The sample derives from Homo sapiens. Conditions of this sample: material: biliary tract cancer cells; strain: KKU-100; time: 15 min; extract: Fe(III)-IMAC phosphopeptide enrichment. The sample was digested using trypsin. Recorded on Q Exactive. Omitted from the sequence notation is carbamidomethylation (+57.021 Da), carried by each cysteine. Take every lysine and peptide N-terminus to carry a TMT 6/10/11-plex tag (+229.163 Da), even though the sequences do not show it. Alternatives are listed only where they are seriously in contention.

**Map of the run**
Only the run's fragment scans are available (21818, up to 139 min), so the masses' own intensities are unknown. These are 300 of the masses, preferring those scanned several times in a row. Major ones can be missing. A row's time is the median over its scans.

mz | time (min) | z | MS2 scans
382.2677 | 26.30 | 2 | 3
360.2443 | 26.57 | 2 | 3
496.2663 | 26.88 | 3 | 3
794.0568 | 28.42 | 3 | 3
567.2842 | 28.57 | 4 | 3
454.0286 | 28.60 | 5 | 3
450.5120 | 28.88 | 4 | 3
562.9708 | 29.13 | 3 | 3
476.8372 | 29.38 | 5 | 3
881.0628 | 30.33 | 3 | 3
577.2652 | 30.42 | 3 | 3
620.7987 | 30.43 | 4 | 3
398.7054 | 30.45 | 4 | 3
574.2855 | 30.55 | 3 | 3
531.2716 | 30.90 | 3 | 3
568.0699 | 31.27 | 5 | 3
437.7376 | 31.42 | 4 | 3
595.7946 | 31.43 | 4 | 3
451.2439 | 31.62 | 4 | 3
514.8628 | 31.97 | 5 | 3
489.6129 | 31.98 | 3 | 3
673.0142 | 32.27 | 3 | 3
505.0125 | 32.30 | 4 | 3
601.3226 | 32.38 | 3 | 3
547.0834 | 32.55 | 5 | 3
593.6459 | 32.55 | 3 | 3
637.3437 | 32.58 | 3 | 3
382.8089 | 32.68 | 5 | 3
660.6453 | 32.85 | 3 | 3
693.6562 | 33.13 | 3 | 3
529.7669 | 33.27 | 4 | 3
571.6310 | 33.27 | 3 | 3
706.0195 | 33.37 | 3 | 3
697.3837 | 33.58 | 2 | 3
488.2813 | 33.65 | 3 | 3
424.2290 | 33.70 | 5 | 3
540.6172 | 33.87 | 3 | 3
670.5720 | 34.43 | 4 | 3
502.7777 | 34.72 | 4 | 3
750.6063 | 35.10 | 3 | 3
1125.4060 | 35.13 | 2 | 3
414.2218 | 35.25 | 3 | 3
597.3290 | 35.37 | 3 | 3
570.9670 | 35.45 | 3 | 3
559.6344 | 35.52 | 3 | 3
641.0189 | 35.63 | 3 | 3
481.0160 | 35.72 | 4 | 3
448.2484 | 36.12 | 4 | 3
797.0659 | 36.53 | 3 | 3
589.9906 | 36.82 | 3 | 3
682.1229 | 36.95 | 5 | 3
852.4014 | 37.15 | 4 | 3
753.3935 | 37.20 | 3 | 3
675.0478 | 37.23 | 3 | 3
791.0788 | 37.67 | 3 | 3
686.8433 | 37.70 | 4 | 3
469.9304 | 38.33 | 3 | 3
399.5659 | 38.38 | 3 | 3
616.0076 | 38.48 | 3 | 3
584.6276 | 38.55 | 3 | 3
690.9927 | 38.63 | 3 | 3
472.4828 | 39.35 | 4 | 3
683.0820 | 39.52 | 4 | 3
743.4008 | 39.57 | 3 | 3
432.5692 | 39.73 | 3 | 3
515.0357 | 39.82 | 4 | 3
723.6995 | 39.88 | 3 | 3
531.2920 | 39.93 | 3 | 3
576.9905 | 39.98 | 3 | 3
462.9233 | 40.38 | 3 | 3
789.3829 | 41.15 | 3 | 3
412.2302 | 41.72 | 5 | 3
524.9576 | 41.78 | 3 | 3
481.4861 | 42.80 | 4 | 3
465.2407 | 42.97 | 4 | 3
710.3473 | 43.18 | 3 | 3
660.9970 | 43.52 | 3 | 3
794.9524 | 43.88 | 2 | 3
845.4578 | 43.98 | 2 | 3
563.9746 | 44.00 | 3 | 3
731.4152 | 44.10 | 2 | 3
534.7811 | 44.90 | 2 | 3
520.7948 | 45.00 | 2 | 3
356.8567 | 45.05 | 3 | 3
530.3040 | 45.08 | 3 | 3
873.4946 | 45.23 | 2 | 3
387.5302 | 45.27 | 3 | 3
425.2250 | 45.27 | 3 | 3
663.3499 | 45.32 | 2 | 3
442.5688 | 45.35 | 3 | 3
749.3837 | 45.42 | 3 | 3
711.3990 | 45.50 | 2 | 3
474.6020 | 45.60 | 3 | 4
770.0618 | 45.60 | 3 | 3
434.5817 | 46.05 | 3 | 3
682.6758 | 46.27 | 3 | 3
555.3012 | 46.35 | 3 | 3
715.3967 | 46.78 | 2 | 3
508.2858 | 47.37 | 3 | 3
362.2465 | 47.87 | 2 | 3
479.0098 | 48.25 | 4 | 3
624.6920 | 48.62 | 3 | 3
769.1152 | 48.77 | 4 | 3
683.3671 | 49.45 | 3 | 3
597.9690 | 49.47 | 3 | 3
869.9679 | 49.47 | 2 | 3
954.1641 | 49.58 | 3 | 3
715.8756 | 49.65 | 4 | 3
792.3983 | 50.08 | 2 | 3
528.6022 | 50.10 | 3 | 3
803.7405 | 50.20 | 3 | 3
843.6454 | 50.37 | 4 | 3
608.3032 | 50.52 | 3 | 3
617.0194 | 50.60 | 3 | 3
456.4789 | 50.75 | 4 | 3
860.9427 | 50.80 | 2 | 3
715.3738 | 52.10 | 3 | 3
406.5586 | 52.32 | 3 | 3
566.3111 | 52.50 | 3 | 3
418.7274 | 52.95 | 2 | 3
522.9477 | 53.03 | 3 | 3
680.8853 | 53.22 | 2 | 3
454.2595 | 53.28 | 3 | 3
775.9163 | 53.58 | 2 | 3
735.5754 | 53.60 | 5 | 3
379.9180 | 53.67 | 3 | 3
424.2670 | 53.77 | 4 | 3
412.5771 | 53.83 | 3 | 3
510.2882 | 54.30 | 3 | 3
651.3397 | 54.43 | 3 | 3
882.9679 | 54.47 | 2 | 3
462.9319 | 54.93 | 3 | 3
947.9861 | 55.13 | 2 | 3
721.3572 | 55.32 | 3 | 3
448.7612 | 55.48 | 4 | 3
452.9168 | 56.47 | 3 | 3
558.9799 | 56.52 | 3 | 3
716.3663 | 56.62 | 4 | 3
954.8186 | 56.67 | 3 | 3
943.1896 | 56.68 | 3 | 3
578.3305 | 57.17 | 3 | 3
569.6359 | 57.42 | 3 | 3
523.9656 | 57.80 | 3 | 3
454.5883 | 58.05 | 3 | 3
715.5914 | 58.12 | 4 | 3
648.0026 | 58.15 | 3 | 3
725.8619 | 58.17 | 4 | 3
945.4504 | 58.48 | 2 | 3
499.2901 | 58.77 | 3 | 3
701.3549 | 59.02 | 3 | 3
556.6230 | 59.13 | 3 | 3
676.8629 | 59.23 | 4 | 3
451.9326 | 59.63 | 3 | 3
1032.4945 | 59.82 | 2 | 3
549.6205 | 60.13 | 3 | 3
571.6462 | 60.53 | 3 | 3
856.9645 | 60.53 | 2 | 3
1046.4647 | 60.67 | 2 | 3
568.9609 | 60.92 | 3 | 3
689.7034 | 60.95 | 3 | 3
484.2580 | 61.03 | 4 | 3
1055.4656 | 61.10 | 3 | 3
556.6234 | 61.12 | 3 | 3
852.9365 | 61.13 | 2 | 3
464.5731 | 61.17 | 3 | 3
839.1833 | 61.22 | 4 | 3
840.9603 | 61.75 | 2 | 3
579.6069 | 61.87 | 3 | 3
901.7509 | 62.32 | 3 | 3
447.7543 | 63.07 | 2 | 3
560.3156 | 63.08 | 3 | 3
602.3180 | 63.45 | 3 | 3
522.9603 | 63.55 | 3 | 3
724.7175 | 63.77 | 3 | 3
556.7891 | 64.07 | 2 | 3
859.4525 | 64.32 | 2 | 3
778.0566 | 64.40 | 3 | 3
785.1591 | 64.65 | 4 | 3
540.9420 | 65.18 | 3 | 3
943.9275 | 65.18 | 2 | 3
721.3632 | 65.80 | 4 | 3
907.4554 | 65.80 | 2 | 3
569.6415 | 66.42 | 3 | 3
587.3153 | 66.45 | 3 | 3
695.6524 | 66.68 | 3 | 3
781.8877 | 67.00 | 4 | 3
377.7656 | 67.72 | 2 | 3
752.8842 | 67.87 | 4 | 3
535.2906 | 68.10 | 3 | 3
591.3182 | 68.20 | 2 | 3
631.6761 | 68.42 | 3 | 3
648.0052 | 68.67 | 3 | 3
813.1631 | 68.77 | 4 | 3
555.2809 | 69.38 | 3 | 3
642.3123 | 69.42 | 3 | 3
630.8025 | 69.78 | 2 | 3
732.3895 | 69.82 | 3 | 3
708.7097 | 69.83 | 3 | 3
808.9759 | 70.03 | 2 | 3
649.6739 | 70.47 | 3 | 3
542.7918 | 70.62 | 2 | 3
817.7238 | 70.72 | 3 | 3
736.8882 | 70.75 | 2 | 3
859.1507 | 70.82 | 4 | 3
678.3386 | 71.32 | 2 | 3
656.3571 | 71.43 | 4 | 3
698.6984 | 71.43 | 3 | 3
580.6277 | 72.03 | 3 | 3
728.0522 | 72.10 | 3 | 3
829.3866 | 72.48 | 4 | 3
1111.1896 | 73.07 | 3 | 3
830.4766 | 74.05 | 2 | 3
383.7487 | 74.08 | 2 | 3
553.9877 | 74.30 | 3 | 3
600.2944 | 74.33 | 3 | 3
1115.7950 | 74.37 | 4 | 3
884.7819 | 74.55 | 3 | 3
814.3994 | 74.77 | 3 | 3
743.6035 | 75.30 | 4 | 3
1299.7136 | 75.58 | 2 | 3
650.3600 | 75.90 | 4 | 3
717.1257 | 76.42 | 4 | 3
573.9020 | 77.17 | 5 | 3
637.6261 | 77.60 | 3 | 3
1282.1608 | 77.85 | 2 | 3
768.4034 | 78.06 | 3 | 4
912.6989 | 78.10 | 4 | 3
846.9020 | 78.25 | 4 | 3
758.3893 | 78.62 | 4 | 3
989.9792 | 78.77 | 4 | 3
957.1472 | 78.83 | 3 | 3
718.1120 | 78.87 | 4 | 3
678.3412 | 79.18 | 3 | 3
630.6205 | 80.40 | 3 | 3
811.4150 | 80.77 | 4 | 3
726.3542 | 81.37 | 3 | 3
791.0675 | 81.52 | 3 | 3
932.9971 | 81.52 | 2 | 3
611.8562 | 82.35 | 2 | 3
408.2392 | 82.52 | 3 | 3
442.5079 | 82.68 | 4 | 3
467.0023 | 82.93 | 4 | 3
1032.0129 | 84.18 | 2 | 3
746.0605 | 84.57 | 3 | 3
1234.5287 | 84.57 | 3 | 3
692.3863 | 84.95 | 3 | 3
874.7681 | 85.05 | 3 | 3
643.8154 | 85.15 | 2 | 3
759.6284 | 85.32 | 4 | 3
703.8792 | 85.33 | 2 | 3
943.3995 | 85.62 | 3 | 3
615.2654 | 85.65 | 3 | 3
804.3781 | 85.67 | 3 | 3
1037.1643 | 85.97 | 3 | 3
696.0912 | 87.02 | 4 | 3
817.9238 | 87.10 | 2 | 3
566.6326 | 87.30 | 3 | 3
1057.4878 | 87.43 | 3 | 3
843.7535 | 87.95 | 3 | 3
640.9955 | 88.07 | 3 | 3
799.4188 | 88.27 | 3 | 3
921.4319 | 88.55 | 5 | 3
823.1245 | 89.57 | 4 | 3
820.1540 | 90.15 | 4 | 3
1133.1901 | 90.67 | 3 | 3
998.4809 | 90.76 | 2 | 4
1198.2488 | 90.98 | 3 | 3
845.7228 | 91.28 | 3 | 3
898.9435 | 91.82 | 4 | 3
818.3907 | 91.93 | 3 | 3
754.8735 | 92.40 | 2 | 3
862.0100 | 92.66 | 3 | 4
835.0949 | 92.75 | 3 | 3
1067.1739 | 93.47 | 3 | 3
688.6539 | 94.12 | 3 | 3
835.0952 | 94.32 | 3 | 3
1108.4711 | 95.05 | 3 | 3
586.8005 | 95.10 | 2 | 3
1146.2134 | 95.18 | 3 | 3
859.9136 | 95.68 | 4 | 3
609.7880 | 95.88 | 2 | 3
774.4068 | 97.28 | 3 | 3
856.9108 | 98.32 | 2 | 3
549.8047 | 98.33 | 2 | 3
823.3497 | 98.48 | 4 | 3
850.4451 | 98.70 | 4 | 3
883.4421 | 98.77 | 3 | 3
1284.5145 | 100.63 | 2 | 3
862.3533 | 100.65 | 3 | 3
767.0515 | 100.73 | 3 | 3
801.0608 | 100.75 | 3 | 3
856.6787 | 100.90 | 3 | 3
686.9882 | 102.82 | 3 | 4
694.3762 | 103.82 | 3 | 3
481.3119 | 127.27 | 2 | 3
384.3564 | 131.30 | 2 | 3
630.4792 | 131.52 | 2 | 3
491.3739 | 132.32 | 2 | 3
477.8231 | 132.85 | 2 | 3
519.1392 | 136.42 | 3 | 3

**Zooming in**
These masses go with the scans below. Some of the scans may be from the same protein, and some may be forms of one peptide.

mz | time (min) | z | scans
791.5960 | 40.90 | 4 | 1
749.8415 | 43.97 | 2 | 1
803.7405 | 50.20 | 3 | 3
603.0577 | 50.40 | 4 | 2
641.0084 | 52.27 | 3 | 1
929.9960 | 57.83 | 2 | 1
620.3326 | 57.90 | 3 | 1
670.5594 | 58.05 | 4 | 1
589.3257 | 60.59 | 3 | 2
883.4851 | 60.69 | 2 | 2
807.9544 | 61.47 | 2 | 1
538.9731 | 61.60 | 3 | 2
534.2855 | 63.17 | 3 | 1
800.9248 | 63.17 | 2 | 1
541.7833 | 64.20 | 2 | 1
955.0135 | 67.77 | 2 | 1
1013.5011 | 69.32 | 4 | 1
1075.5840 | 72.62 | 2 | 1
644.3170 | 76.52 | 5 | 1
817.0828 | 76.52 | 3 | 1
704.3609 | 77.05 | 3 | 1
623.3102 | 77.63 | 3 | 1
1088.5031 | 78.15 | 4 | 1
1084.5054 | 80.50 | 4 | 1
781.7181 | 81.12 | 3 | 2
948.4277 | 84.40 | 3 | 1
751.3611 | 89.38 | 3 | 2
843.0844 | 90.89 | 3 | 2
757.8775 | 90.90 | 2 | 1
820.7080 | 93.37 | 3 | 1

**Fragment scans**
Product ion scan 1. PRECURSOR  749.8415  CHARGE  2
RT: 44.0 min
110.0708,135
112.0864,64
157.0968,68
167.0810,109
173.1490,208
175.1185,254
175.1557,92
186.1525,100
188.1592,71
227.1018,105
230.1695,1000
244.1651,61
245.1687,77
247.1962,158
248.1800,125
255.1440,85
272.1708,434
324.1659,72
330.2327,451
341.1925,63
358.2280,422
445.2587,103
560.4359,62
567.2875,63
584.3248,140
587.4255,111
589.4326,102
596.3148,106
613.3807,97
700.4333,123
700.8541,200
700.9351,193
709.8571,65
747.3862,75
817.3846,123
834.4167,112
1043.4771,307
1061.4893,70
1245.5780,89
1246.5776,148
Hits:
1) QPEYSPES[Phospho]PR (prob. 99%)
Peak identities: y1 (175.1185) | y2 (272.1708) | b1 (358.2280) | b3 (584.3248) | b4 (747.3862) | b5 (834.4167) | y2-NH3 (255.1440) | y3-H3PO4 (341.1925) | b5-NH3 (817.3846) | b7-NH3 (1043.4771) | a1 (330.2327) | parent-H3PO4²⁺ (700.8541) | PE internal (227.1018) | R-NH3 immonium (112.0864) | tag ion (230.1695)

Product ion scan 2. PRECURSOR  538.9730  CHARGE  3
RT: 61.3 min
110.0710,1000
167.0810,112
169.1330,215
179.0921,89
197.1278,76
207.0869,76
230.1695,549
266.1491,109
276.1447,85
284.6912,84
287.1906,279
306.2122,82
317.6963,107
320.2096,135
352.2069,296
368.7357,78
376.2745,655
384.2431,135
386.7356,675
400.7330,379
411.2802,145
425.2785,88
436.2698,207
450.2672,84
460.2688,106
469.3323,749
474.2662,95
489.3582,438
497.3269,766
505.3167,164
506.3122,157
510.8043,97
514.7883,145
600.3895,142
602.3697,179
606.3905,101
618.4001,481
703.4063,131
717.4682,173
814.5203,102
Hits:
1) GPIHS[Phospho]PVELK (prob. 99%)
Peak identities: y1 (376.2745) | y2 (489.3582) | y3 (618.4001) | y4 (717.4682) | y5 (814.5203) | b1 (287.1906) | b2 (384.2431) | b3 (497.3269) | b4²⁺ (317.6963) | y3-H2O (600.3895) | y7-H3PO4²⁺ (510.8043) | b5-H3PO4 (703.4063) | b5-H3PO4²⁺ (352.2069) | b6-H3PO4²⁺ (400.7330) | b7-H3PO4²⁺ (450.2672) | b8-H3PO4²⁺ (514.7883) | a3 (469.3323) | parent-H3PO4³⁺ (506.3122) | PV-CO internal (169.1330) | PV internal (197.1278) | H immonium (110.0710) | tag ion (230.1695)

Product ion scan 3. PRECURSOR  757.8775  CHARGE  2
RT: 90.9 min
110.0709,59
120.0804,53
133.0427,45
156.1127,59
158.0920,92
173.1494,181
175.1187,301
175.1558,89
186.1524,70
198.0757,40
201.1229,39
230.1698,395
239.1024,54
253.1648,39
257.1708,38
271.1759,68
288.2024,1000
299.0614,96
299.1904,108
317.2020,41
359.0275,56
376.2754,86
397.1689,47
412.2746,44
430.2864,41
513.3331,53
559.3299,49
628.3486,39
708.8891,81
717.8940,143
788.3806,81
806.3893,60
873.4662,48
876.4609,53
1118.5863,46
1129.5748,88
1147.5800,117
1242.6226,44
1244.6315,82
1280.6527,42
Hits:
1) S[Phospho]LESCLLDLR (prob. 70%)
2) SLES[Phospho]CLLDLR (prob. 30%)
These differ only in where the modification sits.
Peak identities, assuming the first: y1 (175.1187) | y2 (288.2024) | y7 (876.4609) | y9 (1118.5863) | b1 (397.1689) | y1-NH3 (158.0920) | y2-NH3 (271.1759) | b2-H3PO4 (412.2746) | b4-H3PO4 (628.3486) | b5-H3PO4 (788.3806) | b8-H3PO4 (1129.5748) | parent-H3PO4²⁺ (708.8891) | C(cam) immonium (133.0427) | tag ion (230.1698)

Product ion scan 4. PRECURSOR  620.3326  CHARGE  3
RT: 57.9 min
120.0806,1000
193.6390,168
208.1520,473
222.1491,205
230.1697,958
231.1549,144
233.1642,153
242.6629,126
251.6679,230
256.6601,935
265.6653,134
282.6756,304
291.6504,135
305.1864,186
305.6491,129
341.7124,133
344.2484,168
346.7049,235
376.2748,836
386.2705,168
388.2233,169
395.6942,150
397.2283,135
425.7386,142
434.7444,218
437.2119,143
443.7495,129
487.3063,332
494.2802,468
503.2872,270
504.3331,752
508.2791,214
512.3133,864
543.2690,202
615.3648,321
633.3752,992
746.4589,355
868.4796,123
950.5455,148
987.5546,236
Hits:
1) RGS[Phospho]PTTGFIEQK (prob. 99%)
Peak identities: y1 (376.2748) | y2 (504.3331) | y3 (633.3752) | y4 (746.4589) | y6 (950.5455) | b1 (386.2705) | b1²⁺ (193.6390) | b2²⁺ (222.1491) | b3²⁺ (305.6491) | y2-NH3 (487.3063) | y3-H2O (615.3648) | b3-H3PO4 (512.3133) | b3-H3PO4²⁺ (256.6601) | b4-H3PO4²⁺ (305.1864) | b5-H2O²⁺ (395.6942) | b7-H3PO4 (868.4796) | b7-H3PO4²⁺ (434.7444) | b8-H3PO4²⁺ (508.2791) | F immonium (120.0806) | tag ion (230.1697)

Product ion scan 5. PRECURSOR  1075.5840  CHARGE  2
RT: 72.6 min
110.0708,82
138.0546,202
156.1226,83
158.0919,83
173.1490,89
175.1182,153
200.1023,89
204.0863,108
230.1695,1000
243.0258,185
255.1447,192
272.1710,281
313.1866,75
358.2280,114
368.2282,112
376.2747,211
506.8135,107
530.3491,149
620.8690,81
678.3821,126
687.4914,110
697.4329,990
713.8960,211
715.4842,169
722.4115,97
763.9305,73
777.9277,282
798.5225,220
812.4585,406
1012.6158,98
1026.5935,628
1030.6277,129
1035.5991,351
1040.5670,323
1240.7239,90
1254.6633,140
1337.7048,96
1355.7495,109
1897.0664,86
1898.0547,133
Hits:
1) QKT[Phospho]VDIDDAQILPR (prob. 99%)
Peak identities: y1 (175.1182) | y2 (272.1710) | y6 (697.4329) | y7 (812.4585) | y9 (1040.5670) | y11 (1254.6633) | b1 (358.2280) | b2 (715.4842) | y1-NH3 (158.0919) | y2-NH3 (255.1447) | y3-NH3 (368.2282) | y12-H3PO4 (1337.7048) | b3-H3PO4 (798.5225) | b5-H3PO4 (1012.6158) | b7-H3PO4 (1240.7239) | b7-H3PO4²⁺ (620.8690) | b8-H3PO4 (1355.7495) | b8-H3PO4²⁺ (678.3821) | b9-H3PO4²⁺ (713.8960) | b10-H3PO4²⁺ (777.9277) | a2 (687.4914) | parent-H3PO4²⁺ (1026.5935) | AQ internal (200.1023) | AQI internal (313.1866) | tag ion (230.1695)

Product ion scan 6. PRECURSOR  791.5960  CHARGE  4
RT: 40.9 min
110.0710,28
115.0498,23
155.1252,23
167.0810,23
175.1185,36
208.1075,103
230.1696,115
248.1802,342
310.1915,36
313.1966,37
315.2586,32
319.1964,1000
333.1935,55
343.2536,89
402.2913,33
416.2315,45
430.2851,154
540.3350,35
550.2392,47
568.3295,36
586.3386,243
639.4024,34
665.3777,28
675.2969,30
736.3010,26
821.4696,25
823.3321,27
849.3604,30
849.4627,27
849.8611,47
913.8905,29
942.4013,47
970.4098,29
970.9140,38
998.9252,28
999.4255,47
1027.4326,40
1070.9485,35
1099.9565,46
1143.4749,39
Hits: no peptide assigned

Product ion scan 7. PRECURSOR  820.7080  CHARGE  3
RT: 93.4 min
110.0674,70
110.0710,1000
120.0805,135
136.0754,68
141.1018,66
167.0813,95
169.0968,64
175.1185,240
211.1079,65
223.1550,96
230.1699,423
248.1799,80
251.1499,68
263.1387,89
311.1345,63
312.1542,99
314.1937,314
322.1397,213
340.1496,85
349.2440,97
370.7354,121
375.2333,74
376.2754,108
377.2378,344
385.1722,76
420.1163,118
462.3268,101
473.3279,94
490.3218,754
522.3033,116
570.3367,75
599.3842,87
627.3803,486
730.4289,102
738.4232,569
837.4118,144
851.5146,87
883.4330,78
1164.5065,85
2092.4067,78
Hits:
1) FIHLLDDDES[Phospho]EGEEFTVR (prob. 99%)
Peak identities: y1 (175.1185) | y3 (375.2333) | y4 (522.3033) | y7 (837.4118) | b1 (377.2378) | b2 (490.3218) | b3 (627.3803) | b3²⁺ (314.1937) | b4²⁺ (370.7354) | y10-H3PO4 (1164.5065) | a1 (349.2440) | a2 (462.3268) | a3 (599.3842) | IH-CO internal (223.1550) | IH internal (251.1499) | H immonium (110.0710) | F immonium (120.0805) | tag ion (230.1699)

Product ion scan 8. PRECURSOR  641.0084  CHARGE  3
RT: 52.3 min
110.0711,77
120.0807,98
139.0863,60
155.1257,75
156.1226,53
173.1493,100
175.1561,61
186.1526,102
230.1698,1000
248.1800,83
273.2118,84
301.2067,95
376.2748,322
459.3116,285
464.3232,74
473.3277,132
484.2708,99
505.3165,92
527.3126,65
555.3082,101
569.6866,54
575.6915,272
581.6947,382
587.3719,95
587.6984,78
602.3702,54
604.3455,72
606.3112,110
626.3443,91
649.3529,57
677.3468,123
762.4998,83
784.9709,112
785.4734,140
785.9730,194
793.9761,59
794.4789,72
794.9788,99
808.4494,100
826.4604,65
Hits:
1) AGGS[Phospho]AALS[Phospho]PSKK (prob. 90%)
2) AGGS[Phospho]AALSPS[Phospho]KK (prob. 5%)
These differ only in where the modification sits.
Peak identities, assuming the first: y1 (376.2748) | y4²⁺ (459.3116) | b1 (301.2067) | b4-H3PO4 (484.2708) | b5-H3PO4 (555.3082) | b6-H3PO4 (626.3443) | a1 (273.2118) | tag ion (230.1698)

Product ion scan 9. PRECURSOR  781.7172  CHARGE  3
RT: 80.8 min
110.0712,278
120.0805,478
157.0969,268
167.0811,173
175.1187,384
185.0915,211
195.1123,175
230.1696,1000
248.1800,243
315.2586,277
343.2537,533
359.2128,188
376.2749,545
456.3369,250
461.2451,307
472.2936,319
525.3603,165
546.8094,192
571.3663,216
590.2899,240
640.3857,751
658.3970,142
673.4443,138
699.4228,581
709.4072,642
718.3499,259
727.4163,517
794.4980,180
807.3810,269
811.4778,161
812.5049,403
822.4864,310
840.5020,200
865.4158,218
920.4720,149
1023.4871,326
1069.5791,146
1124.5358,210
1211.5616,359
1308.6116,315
Hits:
1) LLS[Phospho]DSLPPSTGTFQEAQSR (prob. 80%)
2) LLSDS[Phospho]LPPSTGTFQEAQSR (prob. 20%)
These differ only in where the modification sits.
Peak identities, assuming the first: y1 (175.1187) | y4 (461.2451) | y5 (590.2899) | y6 (718.3499) | y7 (865.4158) | y9 (1023.4871) | y10 (1124.5358) | y11 (1211.5616) | y12 (1308.6116) | b1 (343.2537) | b2 (456.3369) | b3-H3PO4 (525.3603) | b4-H3PO4 (640.3857) | b5-H3PO4 (727.4163) | b5-H2O (807.3810) | b6-H3PO4 (840.5020) | b6-H2O (920.4720) | a1 (315.2586) | PS-CO internal (157.0969) | PS-H2O internal (167.0811) | PS internal (185.0915) | PP internal (195.1123) | F immonium (120.0805) | tag ion (230.1696)

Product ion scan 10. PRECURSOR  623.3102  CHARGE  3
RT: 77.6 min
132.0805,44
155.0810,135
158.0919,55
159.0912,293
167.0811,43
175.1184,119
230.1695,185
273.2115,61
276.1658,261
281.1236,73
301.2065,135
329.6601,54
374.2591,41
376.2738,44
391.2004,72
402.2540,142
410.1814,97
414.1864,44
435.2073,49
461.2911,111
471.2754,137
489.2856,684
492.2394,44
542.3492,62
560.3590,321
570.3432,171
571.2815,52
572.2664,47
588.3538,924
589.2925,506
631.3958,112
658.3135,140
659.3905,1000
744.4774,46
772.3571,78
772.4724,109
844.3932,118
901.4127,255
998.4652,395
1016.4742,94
Hits:
1) ATSVALPGWS[Phospho]PSETR (prob. 99%)
Peak identities: y1 (175.1184) | y2 (276.1658) | y4 (492.2394) | y5 (589.2925) | b1 (301.2065) | b2 (402.2540) | b3 (489.2856) | b4 (588.3538) | b5 (659.3905) | b6 (772.4724) | y1-NH3 (158.0919) | y5-H2O (571.2815) | y5-NH3 (572.2664) | y6-H3PO4 (658.3135) | y6-H3PO4²⁺ (329.6601) | y7-H3PO4 (844.3932) | y8-H3PO4 (901.4127) | y9-H3PO4 (998.4652) | b3-H2O (471.2754) | b4-H2O (570.3432) | a1 (273.2115) | a2 (374.2591) | a3 (461.2911) | a4 (560.3590) | a5 (631.3958) | a6 (744.4774) | PG internal (155.0810) | W immonium (159.0912) | tag ion (230.1695)

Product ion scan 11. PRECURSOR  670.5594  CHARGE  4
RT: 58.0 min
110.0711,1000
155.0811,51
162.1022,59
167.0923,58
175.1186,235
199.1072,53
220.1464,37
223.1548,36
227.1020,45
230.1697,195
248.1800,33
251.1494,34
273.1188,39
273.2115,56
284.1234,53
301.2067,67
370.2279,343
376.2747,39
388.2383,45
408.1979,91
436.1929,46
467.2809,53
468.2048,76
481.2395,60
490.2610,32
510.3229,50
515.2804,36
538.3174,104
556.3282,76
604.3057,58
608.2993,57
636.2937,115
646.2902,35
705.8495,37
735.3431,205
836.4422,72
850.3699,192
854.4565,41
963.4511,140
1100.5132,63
Hits:
1) AS[Phospho]PAPGSGHPEGPGAHLDMNSLDR (prob. 99%)
Peak identities: y1 (175.1186) | y4 (490.2610) | y5 (604.3057) | y6 (735.3431) | y7 (850.3699) | y8 (963.4511) | y9 (1100.5132) | b1 (301.2067) | b2 (468.2048) | b4 (636.2937) | y2-NH3 (273.1188) | b2-H3PO4 (370.2279) | b3-H3PO4 (467.2809) | b4-H3PO4 (538.3174) | b8-H3PO4 (836.4422) | b14-H3PO4²⁺ (705.8495) | a1 (273.2115) | a4 (608.2993) | PG internal (155.0811) | PE-CO internal (199.1072) | HL-CO internal (223.1548) | PE internal (227.1020) | HL internal (251.1494) | PEG internal (284.1234) | PGSGH internal (436.1929) | H immonium (110.0711) | tag ion (230.1697)

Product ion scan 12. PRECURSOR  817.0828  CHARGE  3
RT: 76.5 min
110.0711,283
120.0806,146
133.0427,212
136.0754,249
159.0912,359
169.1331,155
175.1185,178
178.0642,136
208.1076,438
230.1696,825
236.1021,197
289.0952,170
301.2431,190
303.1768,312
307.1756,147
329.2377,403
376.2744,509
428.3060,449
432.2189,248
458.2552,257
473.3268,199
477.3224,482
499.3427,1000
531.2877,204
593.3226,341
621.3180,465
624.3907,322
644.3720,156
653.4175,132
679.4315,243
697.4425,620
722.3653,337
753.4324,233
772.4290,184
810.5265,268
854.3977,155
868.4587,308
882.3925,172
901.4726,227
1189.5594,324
Hits:
1) VVAPTISS[Phospho]PVCQEQLVEAGR (prob. 75%)
2) VVAPTIS[Phospho]SPVCQEQLVEAGR (prob. 20%)
These differ only in where the modification sits.
Peak identities, assuming the first: y1 (175.1185) | y3 (303.1768) | y4 (432.2189) | y5 (531.2877) | y6 (644.3720) | y7 (772.4290) | y8 (901.4726) | y10 (1189.5594) | b1 (329.2377) | b2 (428.3060) | b3 (499.3427) | b5 (697.4425) | b6 (810.5265) | b5-H2O (679.4315) | a1 (301.2431) | CQ internal (289.0952) | C(cam) immonium (133.0427) | tag ion (230.1696)

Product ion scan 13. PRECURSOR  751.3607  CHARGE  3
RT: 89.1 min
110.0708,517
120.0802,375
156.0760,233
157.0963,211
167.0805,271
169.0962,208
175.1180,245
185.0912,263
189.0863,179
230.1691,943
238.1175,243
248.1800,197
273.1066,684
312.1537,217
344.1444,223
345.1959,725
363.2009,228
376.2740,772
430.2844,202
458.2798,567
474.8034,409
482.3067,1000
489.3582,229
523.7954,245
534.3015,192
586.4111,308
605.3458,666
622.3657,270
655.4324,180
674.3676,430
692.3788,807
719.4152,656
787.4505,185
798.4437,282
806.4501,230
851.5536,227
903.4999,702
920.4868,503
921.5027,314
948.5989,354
Hits:
1) DLFSLDSEDPSPAS[Phospho]PPLR (prob. 98%)
Peak identities: y1 (175.1180) | y4 (482.3067) | b1 (345.1959) | b2 (458.2798) | b3 (605.3458) | b4 (692.3788) | b6 (920.4868) | y6-H3PO4 (622.3657) | y7-H3PO4 (719.4152) | y8-H3PO4 (806.4501) | y9-H3PO4 (903.4999) | b4-H2O (674.3676) | b5-H2O (787.4505) | a2 (430.2844) | PS-CO internal (157.0963) | PS-H2O internal (167.0805) | PA internal (169.0962) | PS internal (185.0912) | F immonium (120.0802) | tag ion (230.1691)

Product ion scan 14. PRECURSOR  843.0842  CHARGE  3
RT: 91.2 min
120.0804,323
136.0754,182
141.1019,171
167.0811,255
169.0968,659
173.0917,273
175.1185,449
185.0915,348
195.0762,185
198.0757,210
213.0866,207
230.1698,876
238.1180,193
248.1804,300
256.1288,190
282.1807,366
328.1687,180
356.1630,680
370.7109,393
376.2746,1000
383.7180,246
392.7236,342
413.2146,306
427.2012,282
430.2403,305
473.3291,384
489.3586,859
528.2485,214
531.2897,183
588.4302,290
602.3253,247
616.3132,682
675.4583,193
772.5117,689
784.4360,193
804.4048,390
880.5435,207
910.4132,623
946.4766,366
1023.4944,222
Hits:
1) TDTS[Phospho]PVLETAGTVAAMAATPSAR (prob. 65%)
2) TDT[Phospho]SPVLETAGTVAAMAATPSAR (prob. 20%)
These differ only in where the modification sits.
Peak identities, assuming the first: y1 (175.1185) | y4 (430.2403) | y5 (531.2897) | y6 (602.3253) | y8 (804.4048) | y10 (946.4766) | b6 (910.4132) | b7 (1023.4944) | y4-NH3 (413.2146) | b4-H3PO4 (616.3132) | PSA-H2O internal (238.1180) | PSA internal (256.1288) | tag ion (230.1698)

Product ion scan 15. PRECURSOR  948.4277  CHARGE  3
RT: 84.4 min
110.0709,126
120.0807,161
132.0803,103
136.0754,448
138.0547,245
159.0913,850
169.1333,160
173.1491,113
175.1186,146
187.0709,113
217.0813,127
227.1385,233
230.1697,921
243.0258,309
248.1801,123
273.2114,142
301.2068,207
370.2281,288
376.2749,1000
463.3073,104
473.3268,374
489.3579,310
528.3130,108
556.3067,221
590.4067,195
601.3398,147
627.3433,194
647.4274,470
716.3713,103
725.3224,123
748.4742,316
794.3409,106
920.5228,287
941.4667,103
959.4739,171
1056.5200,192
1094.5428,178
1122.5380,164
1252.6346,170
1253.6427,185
Hits:
1) AS[Phospho]WASSTGYWGEDSEGDTGTIK (prob. 99%)
Peak identities: y1 (376.2749) | y2 (489.3579) | y3 (590.4067) | y4 (647.4274) | y5 (748.4742) | y7 (920.5228) | b1 (301.2068) | b4 (725.3224) | b2-H3PO4 (370.2281) | b3-H3PO4 (556.3067) | b4-H3PO4 (627.3433) | b5-H2O (794.3409) | b8-H3PO4 (959.4739) | b9-H3PO4 (1122.5380) | a1 (273.2114) | GE internal (187.0709) | SE internal (217.0813) | Y immonium (136.0754) | W immonium (159.0913) | tag ion (230.1697)

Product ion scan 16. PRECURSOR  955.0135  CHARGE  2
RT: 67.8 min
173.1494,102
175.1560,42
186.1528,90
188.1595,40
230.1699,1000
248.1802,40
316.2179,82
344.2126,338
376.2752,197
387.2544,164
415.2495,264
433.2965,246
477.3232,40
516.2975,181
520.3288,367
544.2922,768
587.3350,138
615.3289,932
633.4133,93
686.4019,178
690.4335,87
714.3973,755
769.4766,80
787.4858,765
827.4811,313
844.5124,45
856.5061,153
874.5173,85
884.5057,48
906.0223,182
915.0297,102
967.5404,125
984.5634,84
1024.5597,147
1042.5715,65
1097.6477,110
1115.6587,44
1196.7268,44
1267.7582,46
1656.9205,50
Hits:
1) NAEAVLQS[Phospho]PGLSGK (prob. 99%)
Peak identities: y1 (376.2752) | y2 (433.2965) | y3 (520.3288) | y4 (633.4133) | y5 (690.4335) | y6 (787.4858) | b1 (344.2126) | b2 (415.2495) | b3 (544.2922) | b4 (615.3289) | b5 (714.3973) | b6 (827.4811) | y6-H2O (769.4766) | y7-H3PO4 (856.5061) | y8-H3PO4 (984.5634) | y9-H3PO4 (1097.6477) | y10-H3PO4 (1196.7268) | y11-H3PO4 (1267.7582) | b8-H3PO4 (1024.5597) | a1 (316.2179) | a2 (387.2544) | a3 (516.2975) | a4 (587.3350) | a5 (686.4019) | parent-H3PO4²⁺ (906.0223) | tag ion (230.1699)

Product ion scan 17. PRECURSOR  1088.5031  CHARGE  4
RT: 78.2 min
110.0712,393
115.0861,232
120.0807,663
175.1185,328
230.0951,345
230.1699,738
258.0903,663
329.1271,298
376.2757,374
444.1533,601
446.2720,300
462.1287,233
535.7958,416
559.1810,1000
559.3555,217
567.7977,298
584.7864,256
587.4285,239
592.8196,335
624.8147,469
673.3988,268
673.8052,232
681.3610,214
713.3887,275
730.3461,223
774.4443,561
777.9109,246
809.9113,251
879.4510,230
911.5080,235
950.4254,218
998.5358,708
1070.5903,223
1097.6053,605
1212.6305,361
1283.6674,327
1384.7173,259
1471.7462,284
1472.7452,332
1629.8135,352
Hits:
1) KSM[Oxidation]S[Phospho]EDGGLQESNPCADDFVSASTADVSHTNLGTIR (prob. 60%)
2) KS[Phospho]M[Oxidation]SEDGGLQESNPCADDFVSASTADVSHTNLGTIR (prob. 40%)
These differ only in where the modification sits.
Peak identities, assuming the first: y1 (175.1185) | y4 (446.2720) | y5 (559.3555) | y6 (673.3988) | y7 (774.4443) | y8 (911.5080) | y9 (998.5358) | y10 (1097.6053) | y11 (1212.6305) | y12 (1283.6674) | y13 (1384.7173) | y14 (1471.7462) | y16 (1629.8135) | b1 (587.4285) | b8²⁺ (673.8052) | b9²⁺ (730.3461) | b6-H3PO4²⁺ (567.7977) | b8-H3PO4²⁺ (624.8147) | b9-H3PO4²⁺ (681.3610) | b11-H3PO4²⁺ (809.9113) | b13-H2O²⁺ (950.4254) | PC-CO internal (230.0951) | PC internal (258.0903) | PCA internal (329.1271) | PCAD internal (444.1533) | CADD internal (462.1287) | PCADD internal (559.1810) | H immonium (110.0712) | F immonium (120.0807) | tag ion (230.1699) | y14+i (1472.7452)

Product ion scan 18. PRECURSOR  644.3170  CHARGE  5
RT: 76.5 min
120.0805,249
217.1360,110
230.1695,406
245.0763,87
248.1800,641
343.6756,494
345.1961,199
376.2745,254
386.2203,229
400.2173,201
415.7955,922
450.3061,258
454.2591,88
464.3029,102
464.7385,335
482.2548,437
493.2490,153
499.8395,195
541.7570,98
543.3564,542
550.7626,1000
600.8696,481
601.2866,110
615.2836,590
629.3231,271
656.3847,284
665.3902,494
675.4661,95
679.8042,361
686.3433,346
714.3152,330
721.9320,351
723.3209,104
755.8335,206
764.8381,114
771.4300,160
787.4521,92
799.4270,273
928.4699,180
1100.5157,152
Hits:
1) DHFGLEGDEESTMLEDSVS[Phospho]PKK (prob. 99%)
Peak identities: y1 (376.2745) | y3²⁺ (415.7955) | b1 (345.1961) | b2 (482.2548) | b3 (629.3231) | b4 (686.3433) | b4²⁺ (343.6756) | b5 (799.4270) | b5²⁺ (400.2173) | b6 (928.4699) | b6²⁺ (464.7385) | b7²⁺ (493.2490) | b8 (1100.5157) | b8²⁺ (550.7626) | b9²⁺ (615.2836) | b10²⁺ (679.8042) | b11²⁺ (723.3209) | y4-H3PO4²⁺ (450.3061) | y5-H3PO4²⁺ (499.8395) | y6-H3PO4²⁺ (543.3564) | y7-H3PO4²⁺ (600.8696) | y8-H3PO4²⁺ (665.3902) | y9-H3PO4²⁺ (721.9320) | y10-H3PO4²⁺ (787.4521) | b8-H2O²⁺ (541.7570) | b11-H2O²⁺ (714.3152) | b12-H2O²⁺ (764.8381) | a2 (454.2591) | a5 (771.4300) | DE internal (245.0763) | F immonium (120.0805) | tag ion (230.1695)

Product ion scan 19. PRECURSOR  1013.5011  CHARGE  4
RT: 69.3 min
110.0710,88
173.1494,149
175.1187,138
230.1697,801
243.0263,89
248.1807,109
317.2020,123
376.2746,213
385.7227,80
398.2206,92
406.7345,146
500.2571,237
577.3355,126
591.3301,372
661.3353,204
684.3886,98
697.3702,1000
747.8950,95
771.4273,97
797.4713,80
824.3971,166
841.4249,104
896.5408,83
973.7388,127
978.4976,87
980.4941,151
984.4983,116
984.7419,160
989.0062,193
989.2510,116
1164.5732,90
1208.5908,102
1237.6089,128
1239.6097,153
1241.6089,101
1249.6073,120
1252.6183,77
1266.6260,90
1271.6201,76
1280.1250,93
Hits:
1) SQSEYKPDTPQSGLEYSGIQELEDRRS[Phospho]QQR via the M+1 peak (prob. 70%)
2) SQSEYKPDTPQSGLEYS[Phospho]GIQELEDRRSQQR via the M+1 peak (prob. 5%)
3) SQSEYKPDTPQS[Phospho]GLEYSGIQELEDRRSQQR via the M+1 peak (prob. 5%)
These differ only in where the modification sits.
Peak identities, assuming the first: y1 (175.1187) | b1 (317.2020) | b4 (661.3353) | b5 (824.3971) | b6²⁺ (591.3301) | b8²⁺ (697.3702) | b9²⁺ (747.8950) | y4-H3PO4 (500.2571) | y6-H3PO4²⁺ (406.7345) | y22-H3PO4²⁺ (1280.1250) | tag ion (230.1697)

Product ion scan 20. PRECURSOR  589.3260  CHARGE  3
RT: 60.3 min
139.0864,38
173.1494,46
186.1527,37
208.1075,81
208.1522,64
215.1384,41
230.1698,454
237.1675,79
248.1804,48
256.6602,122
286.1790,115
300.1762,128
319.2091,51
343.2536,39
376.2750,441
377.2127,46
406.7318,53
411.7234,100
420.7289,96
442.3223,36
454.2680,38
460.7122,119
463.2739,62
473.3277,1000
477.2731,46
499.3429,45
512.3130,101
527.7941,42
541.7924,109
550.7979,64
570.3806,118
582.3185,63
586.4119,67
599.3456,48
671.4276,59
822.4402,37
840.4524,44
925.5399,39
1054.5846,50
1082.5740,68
Hits:
1) RGS[Phospho]SPGSLEIPK (prob. 90%)
2) RGSS[Phospho]PGSLEIPK (prob. 5%)
These differ only in where the modification sits.
Peak identities, assuming the first: y1 (376.2750) | y2 (473.3277) | y2²⁺ (237.1675) | y3 (586.4119) | b3-H3PO4 (512.3130) | b3-H3PO4²⁺ (256.6602) | b4-H3PO4 (599.3456) | b4-H3PO4²⁺ (300.1762) | b6-H3PO4²⁺ (377.2127) | b7-H3PO4 (840.4524) | b7-H3PO4²⁺ (420.7289) | b7-H2O²⁺ (460.7122) | b8-H3PO4²⁺ (477.2731) | b9-H3PO4 (1082.5740) | b9-H3PO4²⁺ (541.7924) | tag ion (230.1698)

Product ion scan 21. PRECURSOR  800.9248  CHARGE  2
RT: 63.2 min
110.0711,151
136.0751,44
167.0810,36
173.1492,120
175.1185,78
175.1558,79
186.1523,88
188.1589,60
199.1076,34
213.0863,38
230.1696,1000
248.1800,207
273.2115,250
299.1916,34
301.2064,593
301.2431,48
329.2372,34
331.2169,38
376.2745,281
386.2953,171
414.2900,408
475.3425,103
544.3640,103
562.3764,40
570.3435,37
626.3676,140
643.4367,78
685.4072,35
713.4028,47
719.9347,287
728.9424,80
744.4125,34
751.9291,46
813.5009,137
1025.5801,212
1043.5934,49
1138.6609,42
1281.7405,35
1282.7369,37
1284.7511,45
Hits:
1) ALPDSM[Oxidation]VS[Phospho]VK (prob. 98%)
Peak identities: y1 (376.2745) | y2 (475.3425) | b1 (301.2064) | b2 (414.2900) | b4 (626.3676) | b5 (713.4028) | y3-H3PO4 (544.3640) | y4-H3PO4 (643.4367) | a1 (273.2115) | a2 (386.2953) | a5 (685.4072) | parent-H3PO4²⁺ (751.9291) | PD internal (213.0863) | tag ion (230.1696)

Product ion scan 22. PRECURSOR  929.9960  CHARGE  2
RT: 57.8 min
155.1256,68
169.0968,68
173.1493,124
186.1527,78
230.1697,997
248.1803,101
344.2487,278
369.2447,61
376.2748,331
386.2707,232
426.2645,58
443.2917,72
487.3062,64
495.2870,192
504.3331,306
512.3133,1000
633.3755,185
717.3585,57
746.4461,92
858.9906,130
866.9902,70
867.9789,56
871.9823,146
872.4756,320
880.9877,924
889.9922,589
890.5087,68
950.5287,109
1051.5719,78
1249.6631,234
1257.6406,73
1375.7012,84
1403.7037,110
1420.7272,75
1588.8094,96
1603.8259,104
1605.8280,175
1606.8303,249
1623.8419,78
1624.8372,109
The same neutral mass as scan 4, at another charge and at about the same time. Recurring here: that scan's b1, y1, y2 and y3.
Hits:
1) RGS[Phospho]PTTGFIEQK (prob. 85%)
2) RGSPT[Phospho]TGFIEQK (prob. 5%)
3) RGSPTT[Phospho]GFIEQK (prob. 5%)
These differ only in where the modification sits.
Peak identities, assuming the first: y1 (376.2748) | y2 (504.3331) | y3 (633.3755) | b1 (386.2707) | b2 (443.2917) | y2-NH3 (487.3062) | b2-NH3 (426.2645) | b3-H3PO4 (512.3133) | tag ion (230.1697)

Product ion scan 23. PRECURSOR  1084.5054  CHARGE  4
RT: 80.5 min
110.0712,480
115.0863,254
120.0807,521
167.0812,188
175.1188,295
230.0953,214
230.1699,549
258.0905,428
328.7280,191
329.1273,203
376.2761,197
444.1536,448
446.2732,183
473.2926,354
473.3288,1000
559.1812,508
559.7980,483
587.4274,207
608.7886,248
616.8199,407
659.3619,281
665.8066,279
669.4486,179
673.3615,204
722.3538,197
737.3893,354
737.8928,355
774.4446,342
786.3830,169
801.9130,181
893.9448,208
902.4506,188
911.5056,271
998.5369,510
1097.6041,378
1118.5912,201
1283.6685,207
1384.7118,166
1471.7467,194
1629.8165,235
Hits:
1) KS[Phospho]MSEDGGLQESNPCADDFVSASTADVSHTNLGTIR (prob. 85%)
2) KSMS[Phospho]EDGGLQESNPCADDFVSASTADVSHTNLGTIR (prob. 10%)
These differ only in where the modification sits.
Peak identities, assuming the first: y1 (175.1188) | y4 (446.2732) | y7 (774.4446) | y8 (911.5056) | y9 (998.5369) | y10 (1097.6041) | y12 (1283.6685) | y13 (1384.7118) | y14 (1471.7467) | y16 (1629.8165) | b1 (587.4274) | b6²⁺ (608.7886) | b8²⁺ (665.8066) | b9²⁺ (722.3538) | b10²⁺ (786.3830) | b2-H3PO4²⁺ (328.7280) | b6-H3PO4 (1118.5912) | b6-H3PO4²⁺ (559.7980) | b8-H3PO4²⁺ (616.8199) | b9-H3PO4²⁺ (673.3615) | b11-H3PO4²⁺ (801.9130) | b13-H3PO4²⁺ (902.4506) | PC-CO internal (230.0953) | PC internal (258.0905) | PCA internal (329.1273) | PCAD internal (444.1536) | PCADD internal (559.1812) | H immonium (110.0712) | F immonium (120.0807) | tag ion (230.1699)

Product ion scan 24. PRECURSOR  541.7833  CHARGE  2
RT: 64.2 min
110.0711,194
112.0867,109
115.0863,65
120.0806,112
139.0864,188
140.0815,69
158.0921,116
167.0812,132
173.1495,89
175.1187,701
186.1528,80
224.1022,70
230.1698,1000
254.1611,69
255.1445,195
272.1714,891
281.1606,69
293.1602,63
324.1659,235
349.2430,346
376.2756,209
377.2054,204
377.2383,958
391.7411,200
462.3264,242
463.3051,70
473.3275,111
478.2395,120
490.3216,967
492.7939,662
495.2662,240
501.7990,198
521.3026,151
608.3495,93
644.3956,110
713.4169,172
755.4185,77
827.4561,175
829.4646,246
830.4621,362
Hits:
1) FLPGS[Phospho]PR (prob. 99%)
Peak identities: y1 (175.1187) | y2 (272.1714) | b1 (377.2383) | b2 (490.3216) | b4 (644.3956) | y1-NH3 (158.0921) | y2-H2O (254.1611) | y2-NH3 (255.1445) | y5-H3PO4 (495.2662) | y6-H3PO4 (608.3495) | b5-H3PO4 (713.4169) | a1 (349.2430) | a2 (462.3264) | parent-H3PO4²⁺ (492.7939) | R-NH3 immonium (112.0867) | F immonium (120.0806) | tag ion (230.1698)

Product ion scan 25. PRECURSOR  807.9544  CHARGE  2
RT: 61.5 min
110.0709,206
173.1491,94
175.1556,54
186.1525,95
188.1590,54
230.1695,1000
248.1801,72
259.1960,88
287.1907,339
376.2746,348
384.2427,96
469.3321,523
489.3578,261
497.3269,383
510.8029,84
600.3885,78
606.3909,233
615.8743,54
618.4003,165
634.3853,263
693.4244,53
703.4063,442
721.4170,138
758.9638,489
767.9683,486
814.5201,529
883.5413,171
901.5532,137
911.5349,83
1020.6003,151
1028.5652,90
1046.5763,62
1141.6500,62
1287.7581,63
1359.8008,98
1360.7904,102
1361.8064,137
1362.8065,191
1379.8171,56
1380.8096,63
Same neutral mass as scan 2, at another charge and at about the same time. Shared peaks include scan 2's b1, b2, b3, y1, y2, y3 and y5.
Hits:
1) GPIHS[Phospho]PVELK (prob. 99%)
Peak identities: y1 (376.2746) | y2 (489.3578) | y3 (618.4003) | y5 (814.5201) | b1 (287.1907) | b2 (384.2427) | b3 (497.3269) | b4 (634.3853) | y3-H2O (600.3885) | y6-H3PO4 (883.5413) | y7-H3PO4 (1020.6003) | y7-H3PO4²⁺ (510.8029) | y9-H3PO4²⁺ (615.8743) | b5-H3PO4 (703.4063) | b8-H3PO4 (1028.5652) | b9-H3PO4 (1141.6500) | a1 (259.1960) | a3 (469.3321) | a4 (606.3909) | parent-H3PO4²⁺ (758.9638) | H immonium (110.0709) | tag ion (230.1695)

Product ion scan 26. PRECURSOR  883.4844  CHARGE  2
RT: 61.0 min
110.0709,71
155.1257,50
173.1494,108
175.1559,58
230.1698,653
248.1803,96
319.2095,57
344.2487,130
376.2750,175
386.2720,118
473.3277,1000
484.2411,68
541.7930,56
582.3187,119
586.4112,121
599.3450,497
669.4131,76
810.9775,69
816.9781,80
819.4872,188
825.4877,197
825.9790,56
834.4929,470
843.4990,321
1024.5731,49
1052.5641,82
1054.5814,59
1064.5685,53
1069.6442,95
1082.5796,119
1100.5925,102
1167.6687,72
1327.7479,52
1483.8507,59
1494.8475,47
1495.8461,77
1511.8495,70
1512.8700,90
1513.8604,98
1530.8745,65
The same neutral mass as scan 20, at another charge. A modification may sit on another residue here, which would move the fragments between the two sites. Shared peaks include that scan's y1, y2 and y3.
Hits:
1) RGSS[Phospho]PGSLEIPK (prob. 80%)
2) RGS[Phospho]SPGSLEIPK (prob. 10%)
These differ only in where the modification sits.
Peak identities, assuming the first: y1 (376.2750) | y2 (473.3277) | y3 (586.4112) | y8 (1069.6442) | b1 (386.2720) | b4-H3PO4 (599.3450) | b9-H3PO4 (1082.5796) | b9-H3PO4²⁺ (541.7930) | parent-H3PO4²⁺ (834.4929) | PGSLE internal (484.2411) | tag ion (230.1698)

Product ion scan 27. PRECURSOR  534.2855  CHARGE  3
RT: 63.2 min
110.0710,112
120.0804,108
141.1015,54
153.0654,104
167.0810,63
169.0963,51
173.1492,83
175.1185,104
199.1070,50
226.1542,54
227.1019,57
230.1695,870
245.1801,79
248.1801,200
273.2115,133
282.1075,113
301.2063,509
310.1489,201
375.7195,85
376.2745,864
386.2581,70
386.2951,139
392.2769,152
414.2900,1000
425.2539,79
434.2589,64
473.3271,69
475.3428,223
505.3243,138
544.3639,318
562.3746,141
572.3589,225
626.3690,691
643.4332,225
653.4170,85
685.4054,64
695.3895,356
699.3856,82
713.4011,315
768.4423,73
Same neutral mass as scan 21, in a different charge state and at about the same time. The peaks in common include that scan's b1, b2, b4, b5, y1 and y2.
Hits:
1) ALPDSM[Oxidation]VS[Phospho]VK (prob. 98%)
Peak identities: y1 (376.2745) | y2 (475.3428) | b1 (301.2063) | b2 (414.2900) | b4 (626.3690) | b5 (713.4011) | y3-H3PO4 (544.3639) | y4-H3PO4 (643.4332) | b5-H2O (695.3895) | a1 (273.2115) | a2 (386.2951) | a5 (685.4054) | tag ion (230.1695)

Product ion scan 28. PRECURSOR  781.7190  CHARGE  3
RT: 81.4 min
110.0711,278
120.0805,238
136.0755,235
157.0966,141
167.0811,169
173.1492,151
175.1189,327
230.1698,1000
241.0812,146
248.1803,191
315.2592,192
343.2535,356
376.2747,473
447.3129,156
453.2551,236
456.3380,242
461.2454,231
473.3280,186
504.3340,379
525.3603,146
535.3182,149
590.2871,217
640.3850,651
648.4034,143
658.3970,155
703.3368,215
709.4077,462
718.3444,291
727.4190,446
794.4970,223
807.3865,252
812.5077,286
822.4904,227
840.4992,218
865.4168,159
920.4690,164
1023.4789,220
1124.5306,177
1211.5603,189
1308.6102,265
Hits:
1) LLS[Phospho]DSLPPSTGTFQEAQSR (prob. 85%)
2) LLSDS[Phospho]LPPSTGTFQEAQSR (prob. 10%)
These differ only in where the modification sits.
Peak identities, assuming the first: y1 (175.1189) | y4 (461.2454) | y5 (590.2871) | y6 (718.3444) | y7 (865.4168) | y9 (1023.4789) | y10 (1124.5306) | y11 (1211.5603) | y12 (1308.6102) | y13²⁺ (703.3368) | b1 (343.2535) | b2 (456.3380) | b3-H3PO4 (525.3603) | b4-H3PO4 (640.3850) | b5-H3PO4 (727.4190) | b5-H2O (807.3865) | b6-H3PO4 (840.4992) | b6-H2O (920.4690) | a1 (315.2592) | F immonium (120.0805) | tag ion (230.1698)

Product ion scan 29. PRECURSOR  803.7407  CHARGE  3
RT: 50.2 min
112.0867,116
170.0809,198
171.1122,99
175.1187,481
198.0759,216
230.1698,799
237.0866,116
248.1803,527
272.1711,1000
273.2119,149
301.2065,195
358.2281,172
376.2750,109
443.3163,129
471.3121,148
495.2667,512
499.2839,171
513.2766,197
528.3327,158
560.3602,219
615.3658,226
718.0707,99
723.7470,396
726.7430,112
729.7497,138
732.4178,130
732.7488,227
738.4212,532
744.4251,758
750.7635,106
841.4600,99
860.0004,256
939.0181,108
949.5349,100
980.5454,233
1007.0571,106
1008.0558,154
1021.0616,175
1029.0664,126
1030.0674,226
Hits:
1) AGLGSPERPPKTS[Phospho]PGS[Phospho]PR (prob. 90%)
2) AGLGSPERPPKT[Phospho]SPGS[Phospho]PR (prob. 5%)
These differ only in where the modification sits.
Peak identities, assuming the first: y1 (175.1187) | y2 (272.1711) | b1 (301.2065) | b2 (358.2281) | b3 (471.3121) | b4 (528.3327) | b5 (615.3658) | b7 (841.4600) | b8²⁺ (499.2839) | y5-H3PO4 (495.2667) | b13-H3PO4²⁺ (860.0004) | a1 (273.2119) | a3 (443.3163) | R-NH3 immonium (112.0867) | tag ion (230.1698)

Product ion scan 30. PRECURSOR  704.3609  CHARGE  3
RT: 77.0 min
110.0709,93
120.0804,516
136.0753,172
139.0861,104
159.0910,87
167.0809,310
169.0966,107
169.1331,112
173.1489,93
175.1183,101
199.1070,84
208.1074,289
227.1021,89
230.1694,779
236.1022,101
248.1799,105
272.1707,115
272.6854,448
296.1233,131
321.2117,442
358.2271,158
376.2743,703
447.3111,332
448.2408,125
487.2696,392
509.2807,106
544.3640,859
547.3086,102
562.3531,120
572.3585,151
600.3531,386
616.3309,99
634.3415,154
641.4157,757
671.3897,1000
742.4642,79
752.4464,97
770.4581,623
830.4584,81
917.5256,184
Hits:
1) QELAVFCS[Phospho]PEPPAK (prob. 99%)
Peak identities: y1 (376.2743) | y2 (447.3111) | y3 (544.3640) | y3²⁺ (272.6854) | y4 (641.4157) | y4²⁺ (321.2117) | b1 (358.2271) | b2 (487.2696) | b3 (600.3531) | b4 (671.3897) | b5 (770.4581) | b6 (917.5256) | b5-H2O (752.4464) | a3 (572.3585) | a5 (742.4642) | PA internal (169.0966) | PE-CO internal (199.1070) | PE internal (227.1021) | F immonium (120.0804) | tag ion (230.1694)

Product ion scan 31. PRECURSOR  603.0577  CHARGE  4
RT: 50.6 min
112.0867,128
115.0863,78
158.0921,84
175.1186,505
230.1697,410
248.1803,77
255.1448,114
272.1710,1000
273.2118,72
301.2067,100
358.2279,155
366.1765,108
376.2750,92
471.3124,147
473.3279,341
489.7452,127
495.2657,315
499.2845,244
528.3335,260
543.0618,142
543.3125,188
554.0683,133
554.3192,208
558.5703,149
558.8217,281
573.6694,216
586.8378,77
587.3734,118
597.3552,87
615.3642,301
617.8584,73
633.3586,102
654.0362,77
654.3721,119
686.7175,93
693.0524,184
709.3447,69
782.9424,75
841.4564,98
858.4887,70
Same neutral mass as scan 29, at another charge and at about the same time. The peaks in common include scan 29's b2, b3, b4, b5, b7, b8²⁺, y1 and y2.
Hits:
1) AGLGSPERPPKTS[Phospho]PGS[Phospho]PR (prob. 85%)
2) AGLGSPERPPKT[Phospho]SPGS[Phospho]PR (prob. 15%)
These differ only in where the modification sits.
Peak identities, assuming the first: y1 (175.1186) | y2 (272.1710) | b1 (301.2067) | b2 (358.2279) | b3 (471.3124) | b4 (528.3335) | b5 (615.3642) | b7 (841.4564) | b8²⁺ (499.2845) | y1-NH3 (158.0921) | y2-NH3 (255.1448) | y5-H3PO4 (495.2657) | b5-H2O (597.3552) | a1 (273.2118) | a5 (587.3734) | R-NH3 immonium (112.0867) | tag ion (230.1697)

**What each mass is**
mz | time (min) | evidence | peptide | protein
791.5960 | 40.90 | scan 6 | unknown | -
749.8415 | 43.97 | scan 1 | QPEYSPES[Phospho]PR | CCDC86
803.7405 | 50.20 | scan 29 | AGLGSPERPPKTS[Phospho]PGS[Phospho]PR (site uncertain) | CCDC86
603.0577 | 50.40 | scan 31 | AGLGSPERPPKTS[Phospho]PGS[Phospho]PR (site uncertain) | CCDC86
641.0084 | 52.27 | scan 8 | AGGS[Phospho]AALS[Phospho]PSKK (site uncertain) | H1-10
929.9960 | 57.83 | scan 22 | RGS[Phospho]PTTGFIEQK (site uncertain) | FAM83H
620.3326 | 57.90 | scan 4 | RGS[Phospho]PTTGFIEQK | FAM83H
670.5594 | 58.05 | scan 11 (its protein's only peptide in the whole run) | AS[Phospho]PAPGSGHPEGPGAHLDMNSLDR | TOMM70 (rests on one peptide)
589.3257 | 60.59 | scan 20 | RGS[Phospho]SPGSLEIPK (site uncertain) | RALGAPA1
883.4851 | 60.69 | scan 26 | RGSS[Phospho]PGSLEIPK (site uncertain) | RALGAPA1
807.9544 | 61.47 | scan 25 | GPIHS[Phospho]PVELK | NFIL3
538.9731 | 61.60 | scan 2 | GPIHS[Phospho]PVELK | NFIL3
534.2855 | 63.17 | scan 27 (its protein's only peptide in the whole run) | ALPDSM[Oxidation]VS[Phospho]VK | NBR1 (rests on one peptide)
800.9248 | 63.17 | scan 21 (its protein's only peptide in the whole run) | ALPDSM[Oxidation]VS[Phospho]VK | NBR1 (rests on one peptide)
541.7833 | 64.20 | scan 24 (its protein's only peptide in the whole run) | FLPGS[Phospho]PR | ITPRIPL2 (rests on one peptide)
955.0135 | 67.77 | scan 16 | NAEAVLQS[Phospho]PGLSGK | FLII
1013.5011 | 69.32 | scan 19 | SQSEYKPDTPQSGLEYSGIQELEDRRS[Phospho]QQR via the M+1 peak (site uncertain) | PKN2
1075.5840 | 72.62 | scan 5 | QKT[Phospho]VDIDDAQILPR | RALGAPA1
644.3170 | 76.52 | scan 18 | DHFGLEGDEESTMLEDSVS[Phospho]PKK | TLN1
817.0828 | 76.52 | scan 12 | VVAPTISS[Phospho]PVCQEQLVEAGR (site uncertain) | TLN1
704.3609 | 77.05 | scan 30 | QELAVFCS[Phospho]PEPPAK | TLN1
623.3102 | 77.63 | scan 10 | ATSVALPGWS[Phospho]PSETR | PKN2
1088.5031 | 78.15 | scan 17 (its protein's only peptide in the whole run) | KSM[Oxidation]S[Phospho]EDGGLQESNPCADDFVSASTADVSHTNLGTIR (site uncertain) | AVL9 (rests on one peptide)
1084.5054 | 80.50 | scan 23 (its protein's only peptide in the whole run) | KS[Phospho]MSEDGGLQESNPCADDFVSASTADVSHTNLGTIR (site uncertain) | AVL9 (rests on one peptide)
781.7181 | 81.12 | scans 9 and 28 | LLS[Phospho]DSLPPSTGTFQEAQSR (site uncertain) | TLN1
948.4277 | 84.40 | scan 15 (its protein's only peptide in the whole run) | AS[Phospho]WASSTGYWGEDSEGDTGTIK | RAPGEF2 (rests on one peptide)
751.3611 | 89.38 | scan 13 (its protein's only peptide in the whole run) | DLFSLDSEDPSPAS[Phospho]PPLR | PAGR1 (rests on one peptide)
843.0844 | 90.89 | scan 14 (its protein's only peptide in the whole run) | TDTS[Phospho]PVLETAGTVAAMAATPSAR (site uncertain) | TRUB1 (rests on one peptide)
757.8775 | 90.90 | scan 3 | S[Phospho]LESCLLDLR (site uncertain) | FAM83H
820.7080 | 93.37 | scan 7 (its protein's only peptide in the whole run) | FIHLLDDDES[Phospho]EGEEFTVR | RBPJ (rests on one peptide)

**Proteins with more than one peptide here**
- Scans 1, 29 and 31: 2 peptides of Coiled-coil domain-containing protein 86 (CCDC86, Q9H6F5). These scans cover residues 54-71 and 106-115 of its 360 residues.
- Scans 3, 4 and 22: 2 peptides of Protein FAM83H (FAM83H, Q6ZRV2). These scans cover residues 785-794 and 890-901 of its 1179 residues.
- Scans 5, 20 and 26: 2 peptides of Ral GTPase-activating protein subunit alpha-1 (RALGAPA1, Q6GYQ0). These scans cover residues 752-765 and 858-869 of its 2036 residues.
- Scans 9, 12, 18, 28 and 30: 4 peptides of Talin-1 (TLN1, Q9Y490). These scans cover residues 407-428, 722-741, 1223-1241 and 2155-2168 of its 2541 residues.
- Scans 10 and 19: 2 peptides of Serine/threonine-protein kinase N2 (PKN2, Q16513). These scans cover residues 351-365 and 620-649 of its 984 residues.